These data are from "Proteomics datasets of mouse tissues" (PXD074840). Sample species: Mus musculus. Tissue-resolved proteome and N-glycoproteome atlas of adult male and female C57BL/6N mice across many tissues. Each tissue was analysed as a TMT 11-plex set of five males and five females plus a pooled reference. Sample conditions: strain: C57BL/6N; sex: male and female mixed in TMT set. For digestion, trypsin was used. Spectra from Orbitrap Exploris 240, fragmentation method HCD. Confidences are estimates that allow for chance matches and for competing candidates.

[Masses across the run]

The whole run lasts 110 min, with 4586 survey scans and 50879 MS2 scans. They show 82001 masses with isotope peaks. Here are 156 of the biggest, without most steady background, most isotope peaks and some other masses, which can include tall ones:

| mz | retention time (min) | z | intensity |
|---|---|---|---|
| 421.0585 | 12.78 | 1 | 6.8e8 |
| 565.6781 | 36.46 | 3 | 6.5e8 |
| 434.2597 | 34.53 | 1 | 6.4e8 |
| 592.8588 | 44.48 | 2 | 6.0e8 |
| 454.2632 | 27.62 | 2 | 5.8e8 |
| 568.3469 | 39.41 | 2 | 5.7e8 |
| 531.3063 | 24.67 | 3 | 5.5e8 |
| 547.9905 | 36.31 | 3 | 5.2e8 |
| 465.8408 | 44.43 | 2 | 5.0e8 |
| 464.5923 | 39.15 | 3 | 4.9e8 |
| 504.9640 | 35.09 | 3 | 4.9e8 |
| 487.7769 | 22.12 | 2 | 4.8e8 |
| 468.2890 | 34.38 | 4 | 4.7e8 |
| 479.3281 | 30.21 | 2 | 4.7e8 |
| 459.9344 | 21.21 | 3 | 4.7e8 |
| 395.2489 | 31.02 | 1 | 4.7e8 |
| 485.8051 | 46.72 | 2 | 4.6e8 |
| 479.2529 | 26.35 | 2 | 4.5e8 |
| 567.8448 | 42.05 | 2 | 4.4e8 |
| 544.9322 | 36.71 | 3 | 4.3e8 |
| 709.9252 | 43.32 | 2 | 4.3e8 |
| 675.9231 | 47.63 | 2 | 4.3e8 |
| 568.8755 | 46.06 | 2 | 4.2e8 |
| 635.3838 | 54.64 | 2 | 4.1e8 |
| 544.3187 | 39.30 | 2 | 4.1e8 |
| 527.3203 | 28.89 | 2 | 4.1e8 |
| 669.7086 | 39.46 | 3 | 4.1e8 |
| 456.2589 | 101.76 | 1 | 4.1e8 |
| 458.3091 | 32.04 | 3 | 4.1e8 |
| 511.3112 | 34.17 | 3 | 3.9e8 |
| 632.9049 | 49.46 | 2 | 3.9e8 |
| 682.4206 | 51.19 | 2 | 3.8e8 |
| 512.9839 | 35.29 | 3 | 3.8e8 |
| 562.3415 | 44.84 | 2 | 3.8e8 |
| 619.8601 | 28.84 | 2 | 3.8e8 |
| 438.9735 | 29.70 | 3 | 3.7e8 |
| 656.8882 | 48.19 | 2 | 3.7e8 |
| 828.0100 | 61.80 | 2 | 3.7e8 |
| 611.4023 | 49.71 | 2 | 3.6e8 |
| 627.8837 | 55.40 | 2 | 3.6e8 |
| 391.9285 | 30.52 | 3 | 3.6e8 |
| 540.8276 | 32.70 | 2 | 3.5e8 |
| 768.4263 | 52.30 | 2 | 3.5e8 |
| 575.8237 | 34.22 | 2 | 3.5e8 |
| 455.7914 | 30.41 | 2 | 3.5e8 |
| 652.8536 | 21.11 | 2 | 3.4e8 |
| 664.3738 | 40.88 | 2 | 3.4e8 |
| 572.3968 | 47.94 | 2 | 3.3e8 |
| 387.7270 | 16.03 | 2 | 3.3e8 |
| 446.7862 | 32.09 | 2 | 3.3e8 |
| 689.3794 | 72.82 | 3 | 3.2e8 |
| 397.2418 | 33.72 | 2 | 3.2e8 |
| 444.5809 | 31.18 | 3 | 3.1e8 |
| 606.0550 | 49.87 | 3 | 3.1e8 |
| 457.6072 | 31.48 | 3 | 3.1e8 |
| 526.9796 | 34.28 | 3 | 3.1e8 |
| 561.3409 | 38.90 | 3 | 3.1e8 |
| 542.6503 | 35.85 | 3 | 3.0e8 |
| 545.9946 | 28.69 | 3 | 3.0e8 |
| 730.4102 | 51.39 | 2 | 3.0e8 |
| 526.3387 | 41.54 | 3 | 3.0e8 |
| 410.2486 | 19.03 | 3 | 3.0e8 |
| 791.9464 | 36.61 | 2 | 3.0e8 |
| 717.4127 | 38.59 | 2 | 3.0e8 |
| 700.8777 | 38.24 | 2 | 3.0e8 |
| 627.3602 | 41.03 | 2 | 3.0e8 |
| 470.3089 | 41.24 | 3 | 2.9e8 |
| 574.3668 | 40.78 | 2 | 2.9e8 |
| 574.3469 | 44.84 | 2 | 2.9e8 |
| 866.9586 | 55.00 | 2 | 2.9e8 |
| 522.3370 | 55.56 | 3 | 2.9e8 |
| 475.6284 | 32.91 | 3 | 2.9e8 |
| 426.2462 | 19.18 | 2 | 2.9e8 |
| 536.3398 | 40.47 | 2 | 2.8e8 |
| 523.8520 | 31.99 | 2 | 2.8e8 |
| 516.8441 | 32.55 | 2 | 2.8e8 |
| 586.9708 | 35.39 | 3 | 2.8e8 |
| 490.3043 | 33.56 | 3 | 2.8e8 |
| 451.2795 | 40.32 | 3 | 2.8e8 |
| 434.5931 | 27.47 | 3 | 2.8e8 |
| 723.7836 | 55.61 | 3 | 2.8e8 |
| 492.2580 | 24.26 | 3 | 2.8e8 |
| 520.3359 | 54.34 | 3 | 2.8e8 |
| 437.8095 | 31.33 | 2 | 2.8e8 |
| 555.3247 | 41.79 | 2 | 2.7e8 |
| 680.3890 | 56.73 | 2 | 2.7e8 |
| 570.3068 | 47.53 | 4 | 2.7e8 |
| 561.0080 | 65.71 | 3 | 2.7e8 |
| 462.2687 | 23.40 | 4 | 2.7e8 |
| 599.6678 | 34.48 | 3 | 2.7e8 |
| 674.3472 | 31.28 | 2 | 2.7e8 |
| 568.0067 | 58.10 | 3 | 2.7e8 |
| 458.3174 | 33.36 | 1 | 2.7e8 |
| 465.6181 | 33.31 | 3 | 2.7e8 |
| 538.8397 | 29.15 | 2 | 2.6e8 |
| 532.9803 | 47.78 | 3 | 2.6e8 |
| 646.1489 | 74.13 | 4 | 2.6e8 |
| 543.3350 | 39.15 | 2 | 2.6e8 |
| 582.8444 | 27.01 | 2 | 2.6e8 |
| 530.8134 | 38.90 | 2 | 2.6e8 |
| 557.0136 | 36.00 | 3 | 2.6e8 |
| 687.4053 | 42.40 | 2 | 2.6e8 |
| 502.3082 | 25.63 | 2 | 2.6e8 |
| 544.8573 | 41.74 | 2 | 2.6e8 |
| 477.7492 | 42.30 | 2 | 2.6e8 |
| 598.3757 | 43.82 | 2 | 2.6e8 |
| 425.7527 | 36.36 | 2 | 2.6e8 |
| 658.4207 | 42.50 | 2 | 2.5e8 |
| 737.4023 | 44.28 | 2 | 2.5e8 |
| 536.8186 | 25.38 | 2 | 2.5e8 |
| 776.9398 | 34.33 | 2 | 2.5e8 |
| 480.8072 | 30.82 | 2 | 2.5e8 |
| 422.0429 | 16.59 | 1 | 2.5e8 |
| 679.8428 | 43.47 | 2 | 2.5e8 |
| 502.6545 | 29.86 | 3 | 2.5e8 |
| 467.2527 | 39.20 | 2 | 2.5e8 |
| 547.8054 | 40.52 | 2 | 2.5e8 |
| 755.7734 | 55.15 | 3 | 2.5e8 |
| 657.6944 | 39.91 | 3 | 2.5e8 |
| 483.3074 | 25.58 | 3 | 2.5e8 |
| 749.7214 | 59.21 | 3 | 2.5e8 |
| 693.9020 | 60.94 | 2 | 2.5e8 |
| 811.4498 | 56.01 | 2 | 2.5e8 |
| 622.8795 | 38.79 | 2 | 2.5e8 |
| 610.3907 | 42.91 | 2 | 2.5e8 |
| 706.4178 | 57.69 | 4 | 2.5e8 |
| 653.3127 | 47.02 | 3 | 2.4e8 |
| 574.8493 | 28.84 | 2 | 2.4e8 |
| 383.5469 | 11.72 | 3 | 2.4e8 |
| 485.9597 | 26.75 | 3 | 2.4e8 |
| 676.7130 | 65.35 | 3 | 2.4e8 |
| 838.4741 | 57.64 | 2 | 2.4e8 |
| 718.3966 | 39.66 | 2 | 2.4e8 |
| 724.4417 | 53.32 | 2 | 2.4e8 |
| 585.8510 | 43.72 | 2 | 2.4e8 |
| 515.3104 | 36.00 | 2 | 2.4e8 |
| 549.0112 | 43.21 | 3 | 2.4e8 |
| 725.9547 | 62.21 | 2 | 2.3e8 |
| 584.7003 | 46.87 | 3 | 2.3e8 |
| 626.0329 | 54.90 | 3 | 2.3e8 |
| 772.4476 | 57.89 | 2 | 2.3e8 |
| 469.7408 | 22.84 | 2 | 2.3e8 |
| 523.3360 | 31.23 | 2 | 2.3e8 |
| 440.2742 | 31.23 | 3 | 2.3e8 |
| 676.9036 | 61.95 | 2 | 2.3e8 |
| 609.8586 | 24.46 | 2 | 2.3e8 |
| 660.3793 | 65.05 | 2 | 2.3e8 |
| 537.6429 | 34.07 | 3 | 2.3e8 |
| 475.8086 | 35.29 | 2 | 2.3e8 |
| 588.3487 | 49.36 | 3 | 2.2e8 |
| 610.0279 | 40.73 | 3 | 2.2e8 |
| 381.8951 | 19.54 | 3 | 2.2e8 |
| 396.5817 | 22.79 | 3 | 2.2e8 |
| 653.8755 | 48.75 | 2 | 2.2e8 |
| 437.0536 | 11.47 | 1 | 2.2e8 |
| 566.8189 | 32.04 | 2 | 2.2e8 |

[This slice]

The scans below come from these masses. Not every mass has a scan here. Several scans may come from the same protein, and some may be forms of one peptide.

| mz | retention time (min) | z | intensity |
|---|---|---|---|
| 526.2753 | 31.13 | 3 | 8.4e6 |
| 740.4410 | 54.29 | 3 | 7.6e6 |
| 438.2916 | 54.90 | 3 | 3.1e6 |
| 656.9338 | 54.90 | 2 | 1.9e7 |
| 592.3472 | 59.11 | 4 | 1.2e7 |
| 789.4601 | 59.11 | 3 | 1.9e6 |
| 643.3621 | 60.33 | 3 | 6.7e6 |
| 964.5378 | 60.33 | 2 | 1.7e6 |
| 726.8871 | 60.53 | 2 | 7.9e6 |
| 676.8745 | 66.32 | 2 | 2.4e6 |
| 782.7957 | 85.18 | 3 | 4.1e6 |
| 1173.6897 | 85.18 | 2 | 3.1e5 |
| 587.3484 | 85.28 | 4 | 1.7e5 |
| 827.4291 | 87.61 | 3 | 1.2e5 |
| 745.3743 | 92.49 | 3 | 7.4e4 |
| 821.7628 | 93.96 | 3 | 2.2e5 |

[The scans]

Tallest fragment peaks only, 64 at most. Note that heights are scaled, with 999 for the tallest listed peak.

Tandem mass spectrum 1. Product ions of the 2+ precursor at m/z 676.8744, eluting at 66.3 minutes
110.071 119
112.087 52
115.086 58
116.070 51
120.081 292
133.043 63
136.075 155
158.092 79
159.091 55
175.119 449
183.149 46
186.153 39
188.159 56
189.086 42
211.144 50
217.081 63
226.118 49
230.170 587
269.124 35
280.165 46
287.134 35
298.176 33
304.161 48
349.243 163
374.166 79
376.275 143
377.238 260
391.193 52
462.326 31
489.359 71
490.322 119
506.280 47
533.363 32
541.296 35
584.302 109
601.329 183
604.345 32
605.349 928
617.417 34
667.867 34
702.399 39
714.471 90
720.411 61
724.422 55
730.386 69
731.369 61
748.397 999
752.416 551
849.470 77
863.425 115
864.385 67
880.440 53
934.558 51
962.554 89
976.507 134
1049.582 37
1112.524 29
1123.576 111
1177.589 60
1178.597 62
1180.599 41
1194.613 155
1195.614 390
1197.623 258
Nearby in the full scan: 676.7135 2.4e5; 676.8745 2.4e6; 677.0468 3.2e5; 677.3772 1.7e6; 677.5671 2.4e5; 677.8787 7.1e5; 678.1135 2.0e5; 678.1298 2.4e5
Call: [TMT6plex]-FLDFPLSER, almost certain, 99%
From: Liver carboxylesterase 1 (Ces1, Q8VCC2)
What each peak is: 112.087 = Imm-R-NH3; 120.081 = Imm-F; 158.092 = y1-NH3+; 175.119 = y1+; 183.149 = internal PL-CO; 189.086 = internal SE-CO; 211.144 = internal PL; 217.081 = internal SE; 230.170 = intact tag; 280.165 = internal PLS-H2O; 287.134 = y2-NH3+; 298.176 = internal PLS; 304.161 = y2+; 349.243 = a1+; 374.166 = y3-NH3+; 377.238 = b1+; 391.193 = y3+; 462.326 = a2+; 490.322 = b2+; 584.302 = y5-NH3+; 601.329 = y5+; 605.349 = b3+; 667.867 = parent-H2O++; 724.422 = a4+; 730.386 = y6-H2O+; 731.369 = y6-NH3+; 748.397 = y6+; 752.416 = b4+; 849.470 = b5+; 863.425 = y7+; 934.558 = a6+; 962.554 = b6+; 976.507 = y8+; 1049.582 = b7+

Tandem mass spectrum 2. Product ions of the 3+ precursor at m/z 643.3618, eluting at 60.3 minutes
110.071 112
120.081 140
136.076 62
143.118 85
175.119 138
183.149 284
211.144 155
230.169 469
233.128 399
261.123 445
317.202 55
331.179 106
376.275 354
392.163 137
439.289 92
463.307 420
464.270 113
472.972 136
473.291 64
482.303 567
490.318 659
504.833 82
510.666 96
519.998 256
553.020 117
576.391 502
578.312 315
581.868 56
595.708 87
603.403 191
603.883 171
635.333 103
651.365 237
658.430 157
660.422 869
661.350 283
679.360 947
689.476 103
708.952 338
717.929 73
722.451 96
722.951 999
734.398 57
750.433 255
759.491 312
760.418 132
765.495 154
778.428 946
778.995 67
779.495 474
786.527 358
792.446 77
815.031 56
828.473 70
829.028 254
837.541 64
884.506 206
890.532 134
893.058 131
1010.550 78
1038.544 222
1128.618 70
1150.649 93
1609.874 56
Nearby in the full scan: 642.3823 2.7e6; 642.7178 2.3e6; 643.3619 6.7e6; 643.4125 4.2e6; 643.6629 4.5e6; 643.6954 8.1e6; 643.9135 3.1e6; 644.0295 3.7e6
Call: [TMT6plex]-SFNTVPYMVGINK[TMT6plex], almost certain, 99%
From: Liver carboxylesterase 1 (Ces1, Q8VCC2)
What each peak is: 120.081 = Imm-F; 136.076 = Imm-Y; 230.169 = intact tag; 317.202 = b1+; 376.275 = y1+; 392.163 = internal PYM; 464.270 = b2+; 473.291 = y2-NH3+; 490.318 = y2+; 578.312 = b3+; 603.403 = y3+; 651.365 = a4+; 660.422 = y4+; 661.350 = b4-H2O+; 679.360 = b4+; 750.433 = a5+; 759.491 = y5+; 760.418 = b5-H2O+; 778.428 = b5+; 890.532 = y6+; 1010.550 = a7+; 1038.544 = b7+; 1150.649 = y8+

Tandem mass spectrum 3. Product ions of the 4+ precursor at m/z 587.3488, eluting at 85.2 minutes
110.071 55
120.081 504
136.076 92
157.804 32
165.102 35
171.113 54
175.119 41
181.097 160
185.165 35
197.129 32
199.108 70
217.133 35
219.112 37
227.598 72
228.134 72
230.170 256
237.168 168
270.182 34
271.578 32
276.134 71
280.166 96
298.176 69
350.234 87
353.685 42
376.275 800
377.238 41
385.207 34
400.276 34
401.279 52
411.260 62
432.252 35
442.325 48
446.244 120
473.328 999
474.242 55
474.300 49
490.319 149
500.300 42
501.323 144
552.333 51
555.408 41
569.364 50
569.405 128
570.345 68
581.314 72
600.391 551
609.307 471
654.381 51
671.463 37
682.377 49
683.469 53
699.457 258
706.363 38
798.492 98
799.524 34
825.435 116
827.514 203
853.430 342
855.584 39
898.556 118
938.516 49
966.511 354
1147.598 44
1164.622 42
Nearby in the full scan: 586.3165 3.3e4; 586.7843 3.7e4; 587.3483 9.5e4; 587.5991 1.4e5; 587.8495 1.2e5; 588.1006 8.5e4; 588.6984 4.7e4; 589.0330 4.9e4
Call: [TMT6plex]-ESYPFLPTVIDGVLLPK[TMT6plex], almost certain, 99%
From: Liver carboxylesterase 1 (Ces1, Q8VCC2)
What each peak is: 120.081 = Imm-F; 136.076 = Imm-Y; 171.113 = internal PT-CO; 181.097 = internal PT-H2O; 199.108 = internal PT; 230.170 = intact tag; 237.168 = y2++; 270.182 = internal GVL; 280.166 = internal PTV-H2O; 298.176 = internal PTV; 376.275 = y1+; 385.207 = internal VIDG; 411.260 = internal LPTV; 446.244 = b2+; 473.328 = y2+; 581.314 = a3+; 609.307 = b3+; 706.363 = b4+; 825.435 = a5+; 853.430 = b5+; 855.584 = y6+; 938.516 = a6+; 966.511 = b6+; 1164.622 = b8+

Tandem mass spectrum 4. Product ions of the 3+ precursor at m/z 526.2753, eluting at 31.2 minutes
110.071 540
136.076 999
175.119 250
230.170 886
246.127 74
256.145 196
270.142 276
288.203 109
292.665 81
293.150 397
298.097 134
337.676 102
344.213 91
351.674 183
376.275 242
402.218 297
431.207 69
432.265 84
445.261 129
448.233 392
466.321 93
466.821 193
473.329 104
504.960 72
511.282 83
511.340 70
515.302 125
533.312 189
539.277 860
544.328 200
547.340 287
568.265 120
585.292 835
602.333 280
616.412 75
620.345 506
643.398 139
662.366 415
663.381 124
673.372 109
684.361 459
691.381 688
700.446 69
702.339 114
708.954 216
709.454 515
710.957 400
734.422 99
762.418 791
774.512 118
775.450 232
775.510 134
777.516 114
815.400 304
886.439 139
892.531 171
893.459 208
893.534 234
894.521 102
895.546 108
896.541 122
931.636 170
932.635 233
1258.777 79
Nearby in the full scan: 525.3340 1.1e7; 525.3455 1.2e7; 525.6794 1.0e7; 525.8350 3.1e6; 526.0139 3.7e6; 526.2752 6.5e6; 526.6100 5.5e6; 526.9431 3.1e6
Call: [TMT6plex]-TTTSAAMVHC[Carbamidomethyl]LR, almost certain, 99%
From: Liver carboxylesterase 1 (Ces1, Q8VCC2)
What each peak is: 110.071 = Imm-H; 175.119 = y1+; 230.170 = intact tag; 288.203 = y2+; 293.150 = y4++; 298.097 = internal HC[Carbamidomethyl]; 431.207 = y3-NH3+; 432.265 = b2+; 448.233 = y3+; 515.302 = b3-H2O+; 533.312 = b3+; 568.265 = y4-NH3+; 585.292 = y4+; 602.333 = b4-H2O+; 620.345 = b4+; 673.372 = b5-H2O+; 684.361 = y5+; 691.381 = b5+; 734.422 = a6+; 762.418 = b6+; 815.400 = y6+; 886.439 = y7+; 893.459 = b7+

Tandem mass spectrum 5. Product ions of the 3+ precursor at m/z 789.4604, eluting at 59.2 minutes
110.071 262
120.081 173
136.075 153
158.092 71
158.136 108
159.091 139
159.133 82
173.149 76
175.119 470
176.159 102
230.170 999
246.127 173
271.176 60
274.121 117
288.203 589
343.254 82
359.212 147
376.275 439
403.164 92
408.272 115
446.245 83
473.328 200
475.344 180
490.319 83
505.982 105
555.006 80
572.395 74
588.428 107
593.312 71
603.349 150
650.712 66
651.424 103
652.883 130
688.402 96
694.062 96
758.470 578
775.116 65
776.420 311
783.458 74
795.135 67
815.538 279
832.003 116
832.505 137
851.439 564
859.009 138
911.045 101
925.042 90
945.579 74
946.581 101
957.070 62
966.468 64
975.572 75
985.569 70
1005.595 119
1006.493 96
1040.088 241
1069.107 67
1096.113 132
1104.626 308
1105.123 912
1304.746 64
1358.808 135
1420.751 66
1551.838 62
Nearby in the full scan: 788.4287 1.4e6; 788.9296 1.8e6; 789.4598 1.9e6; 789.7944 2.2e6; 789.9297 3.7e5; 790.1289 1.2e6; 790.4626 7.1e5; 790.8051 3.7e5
Call: [TMT6plex]-LK[TMT6plex]DK[TMT6plex]EVDFWTELR, almost certain, 99%
From: Liver carboxylesterase 1 (Ces1, Q8VCC2)
What each peak is: 120.081 = Imm-F; 158.092 = y1-NH3+; 159.091 = Imm-W; 175.119 = y1+; 230.170 = intact tag; 271.176 = y2-NH3+; 288.203 = y2+; 343.254 = b1+; 408.272 = b3++; 651.424 = b5++; 758.470 = b7++; 776.420 = y10++; 783.458 = parent-H2O+++; 815.538 = b3+; 832.003 = b8++; 832.505 = b8++ isotope; 851.439 = y6+; 925.042 = b9++; 966.468 = y7+; 975.572 = b10++; 1040.088 = b11++; 1551.838 = y10+

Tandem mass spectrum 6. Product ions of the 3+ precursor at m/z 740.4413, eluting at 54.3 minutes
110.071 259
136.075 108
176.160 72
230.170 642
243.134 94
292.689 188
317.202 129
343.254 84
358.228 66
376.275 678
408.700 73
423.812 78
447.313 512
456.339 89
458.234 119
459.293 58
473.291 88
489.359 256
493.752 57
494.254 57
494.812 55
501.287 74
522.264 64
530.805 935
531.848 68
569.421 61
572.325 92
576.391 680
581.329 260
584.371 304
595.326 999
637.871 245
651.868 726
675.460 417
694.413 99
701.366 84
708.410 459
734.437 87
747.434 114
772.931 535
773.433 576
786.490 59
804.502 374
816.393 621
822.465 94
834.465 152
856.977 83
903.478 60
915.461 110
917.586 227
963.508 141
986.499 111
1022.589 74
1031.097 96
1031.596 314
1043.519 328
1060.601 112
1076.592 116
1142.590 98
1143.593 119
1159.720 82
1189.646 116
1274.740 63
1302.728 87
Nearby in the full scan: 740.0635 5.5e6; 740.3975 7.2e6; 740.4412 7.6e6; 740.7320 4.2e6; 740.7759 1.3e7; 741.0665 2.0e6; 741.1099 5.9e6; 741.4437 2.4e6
Call: [TMT6plex]-QK[TMT6plex]TEDELLEVSLK[TMT6plex], almost certain, 99%
From: Liver carboxylesterase 1 (Ces1, Q8VCC2)
What each peak is: 230.170 = intact tag; 243.134 = internal EL; 358.228 = b1+; 376.275 = y1+; 459.293 = y6++; 473.291 = b4++; 489.359 = y2+; 530.805 = b5++; 576.391 = y3+; 595.326 = b6++; 637.871 = y9++; 651.868 = b7++; 675.460 = y4+; 708.410 = b8++; 734.437 = parent-H2O+++; 772.931 = b9++; 773.433 = b9++ isotope; 786.490 = y5-H2O+; 804.502 = y5+; 822.465 = b10++; 856.977 = b11-H2O++; 917.586 = y6+; 1060.601 = b5+; 1159.720 = y8+; 1189.646 = b6+; 1274.740 = y9+; 1302.728 = b7+
Likely co-fragmented peptide: [TMT6plex]-SPSAEDVAGVLESYHAK[TMT6plex]/3 at m/z 740.06, with 447.313 = y2+; 501.287 = b3+; 572.325 = b4+; 584.371 = y3+; 701.366 = b5+; 747.434 = y4+; 816.393 = b6+; 834.465 = y5+; 915.461 = b7+; 963.508 = y6+; 986.499 = b8+; 1043.519 = b9+; 1076.592 = y7+; 1142.590 = b10+

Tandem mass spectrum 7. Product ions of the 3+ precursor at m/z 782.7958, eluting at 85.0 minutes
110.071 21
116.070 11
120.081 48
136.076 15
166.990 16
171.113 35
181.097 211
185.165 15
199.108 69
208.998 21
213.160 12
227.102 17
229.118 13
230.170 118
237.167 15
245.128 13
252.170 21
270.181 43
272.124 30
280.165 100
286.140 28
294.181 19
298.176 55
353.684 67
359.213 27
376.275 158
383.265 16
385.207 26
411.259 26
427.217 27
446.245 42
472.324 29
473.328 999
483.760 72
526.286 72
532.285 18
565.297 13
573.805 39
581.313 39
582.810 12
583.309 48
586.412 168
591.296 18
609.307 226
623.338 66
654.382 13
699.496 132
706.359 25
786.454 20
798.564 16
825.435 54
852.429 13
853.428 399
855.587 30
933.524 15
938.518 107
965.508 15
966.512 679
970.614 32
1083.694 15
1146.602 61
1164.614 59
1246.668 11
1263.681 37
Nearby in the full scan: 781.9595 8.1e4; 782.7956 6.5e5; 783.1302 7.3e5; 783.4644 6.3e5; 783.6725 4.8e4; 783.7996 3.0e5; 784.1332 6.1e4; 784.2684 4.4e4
The same neutral mass as scan 3, in a different charge state and at about the same time. Recurring here: scan 3's b4+, b5+, b6+, b8+, y1+, y2+, y2++ and y6+.
Call: [TMT6plex]-ESYPFLPTVIDGVLLPK[TMT6plex], almost certain, 99%
From: Liver carboxylesterase 1 (Ces1, Q8VCC2)
What each peak is: 120.081 = Imm-F; 136.076 = Imm-Y; 171.113 = internal PT-CO; 181.097 = internal PT-H2O; 185.165 = internal VI-CO; 199.108 = internal PT; 213.160 = internal VI; 229.118 = internal ID; 230.170 = intact tag; 237.167 = y2++; 245.128 = internal PF; 270.181 = internal GVL; 272.124 = internal DGV; 280.165 = internal PTV-H2O; 286.140 = internal IDG; 298.176 = internal PTV; 359.213 = b1+; 376.275 = y1+; 383.265 = internal GVLL; 385.207 = internal VIDG; 411.259 = internal LPTV; 446.245 = b2+; 473.328 = y2+; 526.286 = internal PTVID; 581.313 = a3+; 583.309 = internal PTVIDG; 586.412 = y3+; 591.296 = b3-H2O+; 609.307 = b3+; 699.496 = y4+; 706.359 = b4+; 798.564 = y5+; 825.435 = a5+; 853.428 = b5+; 855.587 = y6+; 938.518 = a6+; 966.512 = b6+; 970.614 = y7+; 1083.694 = y8+; 1146.602 = b8-H2O+; 1164.614 = b8+; 1263.681 = b9+

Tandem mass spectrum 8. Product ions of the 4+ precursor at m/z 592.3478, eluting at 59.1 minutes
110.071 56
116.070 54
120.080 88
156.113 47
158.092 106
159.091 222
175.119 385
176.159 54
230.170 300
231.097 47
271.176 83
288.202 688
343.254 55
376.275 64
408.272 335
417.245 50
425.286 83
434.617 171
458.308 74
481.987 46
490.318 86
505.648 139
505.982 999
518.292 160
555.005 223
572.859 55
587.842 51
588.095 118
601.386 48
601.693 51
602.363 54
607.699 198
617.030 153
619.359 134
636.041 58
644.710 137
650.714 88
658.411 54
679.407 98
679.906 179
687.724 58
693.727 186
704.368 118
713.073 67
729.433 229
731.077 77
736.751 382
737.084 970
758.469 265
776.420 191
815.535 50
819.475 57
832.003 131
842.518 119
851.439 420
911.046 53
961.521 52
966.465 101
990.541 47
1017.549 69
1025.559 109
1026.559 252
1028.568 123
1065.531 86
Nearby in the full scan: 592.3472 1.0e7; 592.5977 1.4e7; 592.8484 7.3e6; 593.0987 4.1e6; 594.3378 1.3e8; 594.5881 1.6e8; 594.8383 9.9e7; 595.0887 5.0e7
Same neutral mass as scan 5, in a different charge state and at about the same time. Recurring here: scan 5's b3++, b7++, b8++, y1+, y2+, y6+, y7+ and y10++.
Call: [TMT6plex]-LK[TMT6plex]DK[TMT6plex]EVDFWTELR, almost certain, 99%
From: Liver carboxylesterase 1 (Ces1, Q8VCC2)
What each peak is: 120.080 = Imm-F; 158.092 = y1-NH3+; 159.091 = Imm-W; 175.119 = y1+; 230.170 = intact tag; 231.097 = internal TE; 271.176 = y2-NH3+; 288.202 = y2+; 343.254 = b1+; 408.272 = b3++; 417.245 = y3+; 434.617 = b5+++; 505.982 = b7+++; 518.292 = y4+; 555.005 = b8+++; 587.842 = parent-H2O++++; 588.095 = parent-NH3++++; 617.030 = b9+++; 650.714 = b10+++; 693.727 = b11+++; 704.368 = y5+; 758.469 = b7++; 776.420 = y10++; 815.535 = b3+; 832.003 = b8++; 851.439 = y6+; 966.465 = y7+; 1065.531 = y8+

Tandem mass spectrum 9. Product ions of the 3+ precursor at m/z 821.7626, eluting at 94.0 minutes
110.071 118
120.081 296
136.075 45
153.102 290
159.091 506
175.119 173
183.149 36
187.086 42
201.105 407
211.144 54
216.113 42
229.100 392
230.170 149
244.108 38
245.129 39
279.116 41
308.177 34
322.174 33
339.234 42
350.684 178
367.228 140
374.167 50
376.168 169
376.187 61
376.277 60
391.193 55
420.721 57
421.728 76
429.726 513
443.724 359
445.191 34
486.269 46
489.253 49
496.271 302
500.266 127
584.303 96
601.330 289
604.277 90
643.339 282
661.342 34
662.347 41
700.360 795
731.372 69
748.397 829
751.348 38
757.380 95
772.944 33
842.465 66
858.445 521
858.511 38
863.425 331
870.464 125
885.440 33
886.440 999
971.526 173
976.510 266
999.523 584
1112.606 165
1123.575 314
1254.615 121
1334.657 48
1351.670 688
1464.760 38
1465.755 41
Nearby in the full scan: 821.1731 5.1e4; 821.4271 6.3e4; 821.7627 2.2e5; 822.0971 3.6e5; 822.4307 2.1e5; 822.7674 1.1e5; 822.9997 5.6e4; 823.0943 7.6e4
Relative to scan 1, the neutral mass is about 1110.53 Da heavier. Shared peaks include scan 1's y1+, y3+, y5+, y6+, y7+ and y8+.
Call: [TMT6plex]-HEFGWIIPMFLDFPLSER, almost certain, 99%
From: Liver carboxylesterase 1 (Ces1, Q8VCC2)
What each peak is: 110.071 = Imm-H; 120.081 = Imm-F; 159.091 = Imm-W; 175.119 = y1+; 183.149 = internal IP-CO; 201.105 = internal PM-CO; 211.144 = internal IP; 216.113 = internal GW-CO; 229.100 = internal PM; 230.170 = intact tag; 244.108 = internal GW; 245.129 = internal FP; 279.116 = internal MF; 322.174 = b3++; 339.234 = a1+; 350.684 = b4++; 367.228 = b1+; 374.167 = y3-NH3+; 376.168 = internal PMF; 376.187 = internal FLD; 391.193 = y3+; 443.724 = b5++; 486.269 = y4-H2O+; 489.253 = internal IPMF; 496.271 = b2+; 500.266 = b6++; 584.303 = y5-NH3+; 601.330 = y5+; 604.277 = internal PMFLD; 643.339 = b3+; 700.360 = b4+; 731.372 = y6-NH3+; 748.397 = y6+; 751.348 = internal PMFLDF; 858.445 = b12++; 863.425 = y7+; 886.440 = b5+; 971.526 = a6+; 976.510 = y8+; 999.523 = b6+; 1112.606 = b7+; 1123.575 = y9+; 1254.615 = y10+; 1351.670 = y11+; 1464.760 = y12+; 1465.755 = y12+ isotope

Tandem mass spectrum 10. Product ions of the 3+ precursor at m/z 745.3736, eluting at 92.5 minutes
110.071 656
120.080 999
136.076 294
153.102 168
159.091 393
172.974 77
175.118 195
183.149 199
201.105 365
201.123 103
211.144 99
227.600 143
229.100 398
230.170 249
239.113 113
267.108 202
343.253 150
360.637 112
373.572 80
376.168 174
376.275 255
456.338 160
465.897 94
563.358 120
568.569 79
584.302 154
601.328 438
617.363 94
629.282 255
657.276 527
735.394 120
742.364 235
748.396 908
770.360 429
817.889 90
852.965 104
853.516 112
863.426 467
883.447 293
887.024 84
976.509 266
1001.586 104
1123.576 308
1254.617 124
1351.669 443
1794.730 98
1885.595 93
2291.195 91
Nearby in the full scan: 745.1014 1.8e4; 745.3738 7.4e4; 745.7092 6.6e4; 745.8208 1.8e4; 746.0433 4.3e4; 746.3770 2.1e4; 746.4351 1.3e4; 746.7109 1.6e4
Against scan 9, this peptide measures about 229.17 Da lighter. The peaks in common include scan 9's y1+, y5+, y6+, y7+, y8+, y9+, y10+ and y11+. Moved by the same mass: that scan's b2+ to 267.108, b5+ to 657.276, b6+ to 770.360, b7+ to 883.447.
Call: HEFGWIIPMFLDFPLSER, almost certain, 99%
From: Liver carboxylesterase 1 (Ces1, Q8VCC2)
What each peak is: 110.071 = Imm-H; 120.080 = Imm-F; 159.091 = Imm-W; 175.118 = y1+; 183.149 = internal IP-CO; 201.105 = internal PM-CO; 201.123 = internal LS; 211.144 = internal IP; 229.100 = internal PM; 239.113 = a2+; 267.108 = b2+; 376.168 = internal PMF; 584.302 = y5-NH3+; 601.328 = y5+; 629.282 = a5+; 657.276 = b5+; 742.364 = a6+; 748.396 = y6+; 770.360 = b6+; 863.426 = y7+; 883.447 = b7+; 976.509 = y8+; 1123.576 = y9+; 1254.617 = y10+; 1351.669 = y11+

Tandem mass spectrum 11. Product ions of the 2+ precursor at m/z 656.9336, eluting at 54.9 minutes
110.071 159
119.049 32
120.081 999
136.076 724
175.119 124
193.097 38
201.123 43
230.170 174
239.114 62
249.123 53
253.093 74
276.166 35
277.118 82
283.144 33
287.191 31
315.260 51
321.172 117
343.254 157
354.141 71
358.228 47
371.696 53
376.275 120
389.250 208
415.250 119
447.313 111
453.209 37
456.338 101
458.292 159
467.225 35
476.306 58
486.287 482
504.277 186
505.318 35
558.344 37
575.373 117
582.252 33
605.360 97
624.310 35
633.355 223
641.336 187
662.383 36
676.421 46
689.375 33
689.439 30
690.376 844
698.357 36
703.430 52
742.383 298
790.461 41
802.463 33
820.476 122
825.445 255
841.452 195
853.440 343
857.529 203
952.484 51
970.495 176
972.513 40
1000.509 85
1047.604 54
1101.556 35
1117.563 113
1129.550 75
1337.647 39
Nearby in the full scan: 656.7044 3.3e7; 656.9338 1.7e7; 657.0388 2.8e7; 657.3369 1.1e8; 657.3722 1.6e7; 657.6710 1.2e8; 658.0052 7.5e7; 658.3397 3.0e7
Call: [TMT6plex]-LIPAAIEK[TMT6plex], highly likely, 90%
From: Liver carboxylesterase 1 (Ces1, Q8VCC2)
What each peak is: 230.170 = intact tag; 315.260 = a1+; 343.254 = b1+; 376.275 = y1+; 456.338 = b2+; 505.318 = y2+; 689.439 = y4+; 857.529 = y6+
Likely co-fragmented peptide: [TMT6plex]-GAGAFGYFEVTHDITR/3 at m/z 657.34, with 175.119 = y1+; 276.166 = y2+; 358.228 = b2+; 389.250 = y3+; 415.250 = b3+; 486.287 = b4+; 504.277 = y4+; 633.355 = b5+; 641.336 = y5+; 690.376 = b6+; 742.383 = y6+; 841.452 = y7+; 853.440 = b7+; 970.495 = y8+; 1000.509 = b8+; 1117.563 = y9+; 1129.550 = b9+; 1337.647 = y11+

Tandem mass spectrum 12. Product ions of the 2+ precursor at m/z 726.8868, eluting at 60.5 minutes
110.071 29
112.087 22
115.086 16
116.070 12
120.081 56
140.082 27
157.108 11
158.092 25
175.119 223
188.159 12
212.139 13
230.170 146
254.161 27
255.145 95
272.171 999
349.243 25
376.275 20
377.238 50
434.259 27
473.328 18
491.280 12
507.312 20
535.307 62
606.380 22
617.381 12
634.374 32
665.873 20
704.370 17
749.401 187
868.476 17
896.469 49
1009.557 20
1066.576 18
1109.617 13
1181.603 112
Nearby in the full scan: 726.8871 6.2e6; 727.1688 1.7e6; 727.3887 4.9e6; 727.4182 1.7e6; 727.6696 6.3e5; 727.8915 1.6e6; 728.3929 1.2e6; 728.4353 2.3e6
Call: [TMT6plex]-FGTVDFLGDPR, almost certain, 99%
From: Liver carboxylesterase 1 (Ces1, Q8VCC2)
What each peak is: 112.087 = Imm-R-NH3; 120.081 = Imm-F; 157.108 = y1-H2O+; 158.092 = y1-NH3+; 175.119 = y1+; 230.170 = intact tag; 254.161 = y2-H2O+; 255.145 = y2-NH3+; 272.171 = y2+; 349.243 = a1+; 377.238 = b1+; 434.259 = b2+; 507.312 = a3+; 535.307 = b3+; 606.380 = a4+; 634.374 = b4+; 704.370 = y6+; 749.401 = b5+; 868.476 = a6+; 896.469 = b6+; 1009.557 = b7+; 1066.576 = b8+; 1181.603 = b9+

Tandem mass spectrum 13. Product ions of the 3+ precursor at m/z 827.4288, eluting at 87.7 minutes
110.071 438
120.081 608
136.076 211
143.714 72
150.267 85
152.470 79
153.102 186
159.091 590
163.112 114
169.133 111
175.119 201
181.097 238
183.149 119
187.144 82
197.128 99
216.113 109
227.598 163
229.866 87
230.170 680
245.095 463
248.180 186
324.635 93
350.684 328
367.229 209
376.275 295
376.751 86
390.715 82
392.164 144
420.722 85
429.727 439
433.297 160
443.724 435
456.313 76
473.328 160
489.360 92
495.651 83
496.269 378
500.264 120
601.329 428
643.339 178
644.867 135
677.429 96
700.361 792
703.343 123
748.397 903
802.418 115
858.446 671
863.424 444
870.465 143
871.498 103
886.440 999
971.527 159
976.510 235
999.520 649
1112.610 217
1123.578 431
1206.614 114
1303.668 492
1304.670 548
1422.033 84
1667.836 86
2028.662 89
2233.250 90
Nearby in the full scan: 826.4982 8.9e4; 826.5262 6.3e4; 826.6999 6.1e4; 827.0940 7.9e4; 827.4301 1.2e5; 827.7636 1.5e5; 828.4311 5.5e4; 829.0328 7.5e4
Call: [TMT6plex]-HEFGWIIPM[Oxidation]FLDFPLSER as its M+1 isotope, almost certain, 98%
From: Liver carboxylesterase 1 (Ces1, Q8VCC2)
What each peak is: 110.071 = Imm-H; 120.081 = Imm-F; 159.091 = Imm-W; 175.119 = y1+; 230.170 = intact tag; 245.095 = internal PM[Oxidation]; 350.684 = b4++; 367.229 = b1+; 392.164 = internal PM[Oxidation]F; 443.724 = b5++; 496.269 = b2+; 500.264 = b6++; 601.329 = y5+; 643.339 = b3+; 700.361 = b4+; 748.397 = y6+; 858.446 = a5+; 863.424 = y7+; 886.440 = b5+; 971.527 = a6+; 976.510 = y8+; 999.520 = b6+; 1112.610 = b7+; 1123.578 = y9+; 1206.614 = y10-CH4SO+; 1303.668 = y11-CH4SO+; 1304.670 = y11-CH4SO+ isotope

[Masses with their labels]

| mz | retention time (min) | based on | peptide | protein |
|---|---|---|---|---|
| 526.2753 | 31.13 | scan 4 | [TMT6plex]-TTTSAAMVHC[Carbamidomethyl]LR | Ces1 |
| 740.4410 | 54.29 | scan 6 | [TMT6plex]-QK[TMT6plex]TEDELLEVSLK[TMT6plex] | Ces1 |
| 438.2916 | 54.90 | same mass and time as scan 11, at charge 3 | [TMT6plex]-LIPAAIEK[TMT6plex] | Ces1 |
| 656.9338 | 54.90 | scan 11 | [TMT6plex]-LIPAAIEK[TMT6plex] | Ces1 |
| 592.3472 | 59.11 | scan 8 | [TMT6plex]-LK[TMT6plex]DK[TMT6plex]EVDFWTELR | Ces1 |
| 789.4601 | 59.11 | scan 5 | [TMT6plex]-LK[TMT6plex]DK[TMT6plex]EVDFWTELR | Ces1 |
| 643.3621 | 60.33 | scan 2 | [TMT6plex]-SFNTVPYMVGINK[TMT6plex] | Ces1 |
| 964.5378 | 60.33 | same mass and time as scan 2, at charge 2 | [TMT6plex]-SFNTVPYMVGINK[TMT6plex] | Ces1 |
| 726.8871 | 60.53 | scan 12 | [TMT6plex]-FGTVDFLGDPR | Ces1 |
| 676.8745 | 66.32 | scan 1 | [TMT6plex]-FLDFPLSER | Ces1 |
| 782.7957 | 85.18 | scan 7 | [TMT6plex]-ESYPFLPTVIDGVLLPK[TMT6plex] | Ces1 |
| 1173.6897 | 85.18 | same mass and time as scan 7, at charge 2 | [TMT6plex]-ESYPFLPTVIDGVLLPK[TMT6plex] | Ces1 |
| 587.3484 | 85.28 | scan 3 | [TMT6plex]-ESYPFLPTVIDGVLLPK[TMT6plex] | Ces1 |
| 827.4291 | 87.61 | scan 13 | [TMT6plex]-HEFGWIIPM[Oxidation]FLDFPLSER as its M+1 isotope | Ces1 |
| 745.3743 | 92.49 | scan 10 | HEFGWIIPMFLDFPLSER | Ces1 |
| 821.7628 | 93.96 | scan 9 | [TMT6plex]-HEFGWIIPMFLDFPLSER | Ces1 |

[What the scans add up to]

- Scans 1, 2, 3, 4, 5, 6, 7, 8, 9, 10, 11, 12 and 13: 9 peptides of Liver carboxylesterase 1 (Ces1, Q8VCC2). These scans cover residues 275-299, 302-329, 339-369, 393-400 and 537-549 of its 565 residues.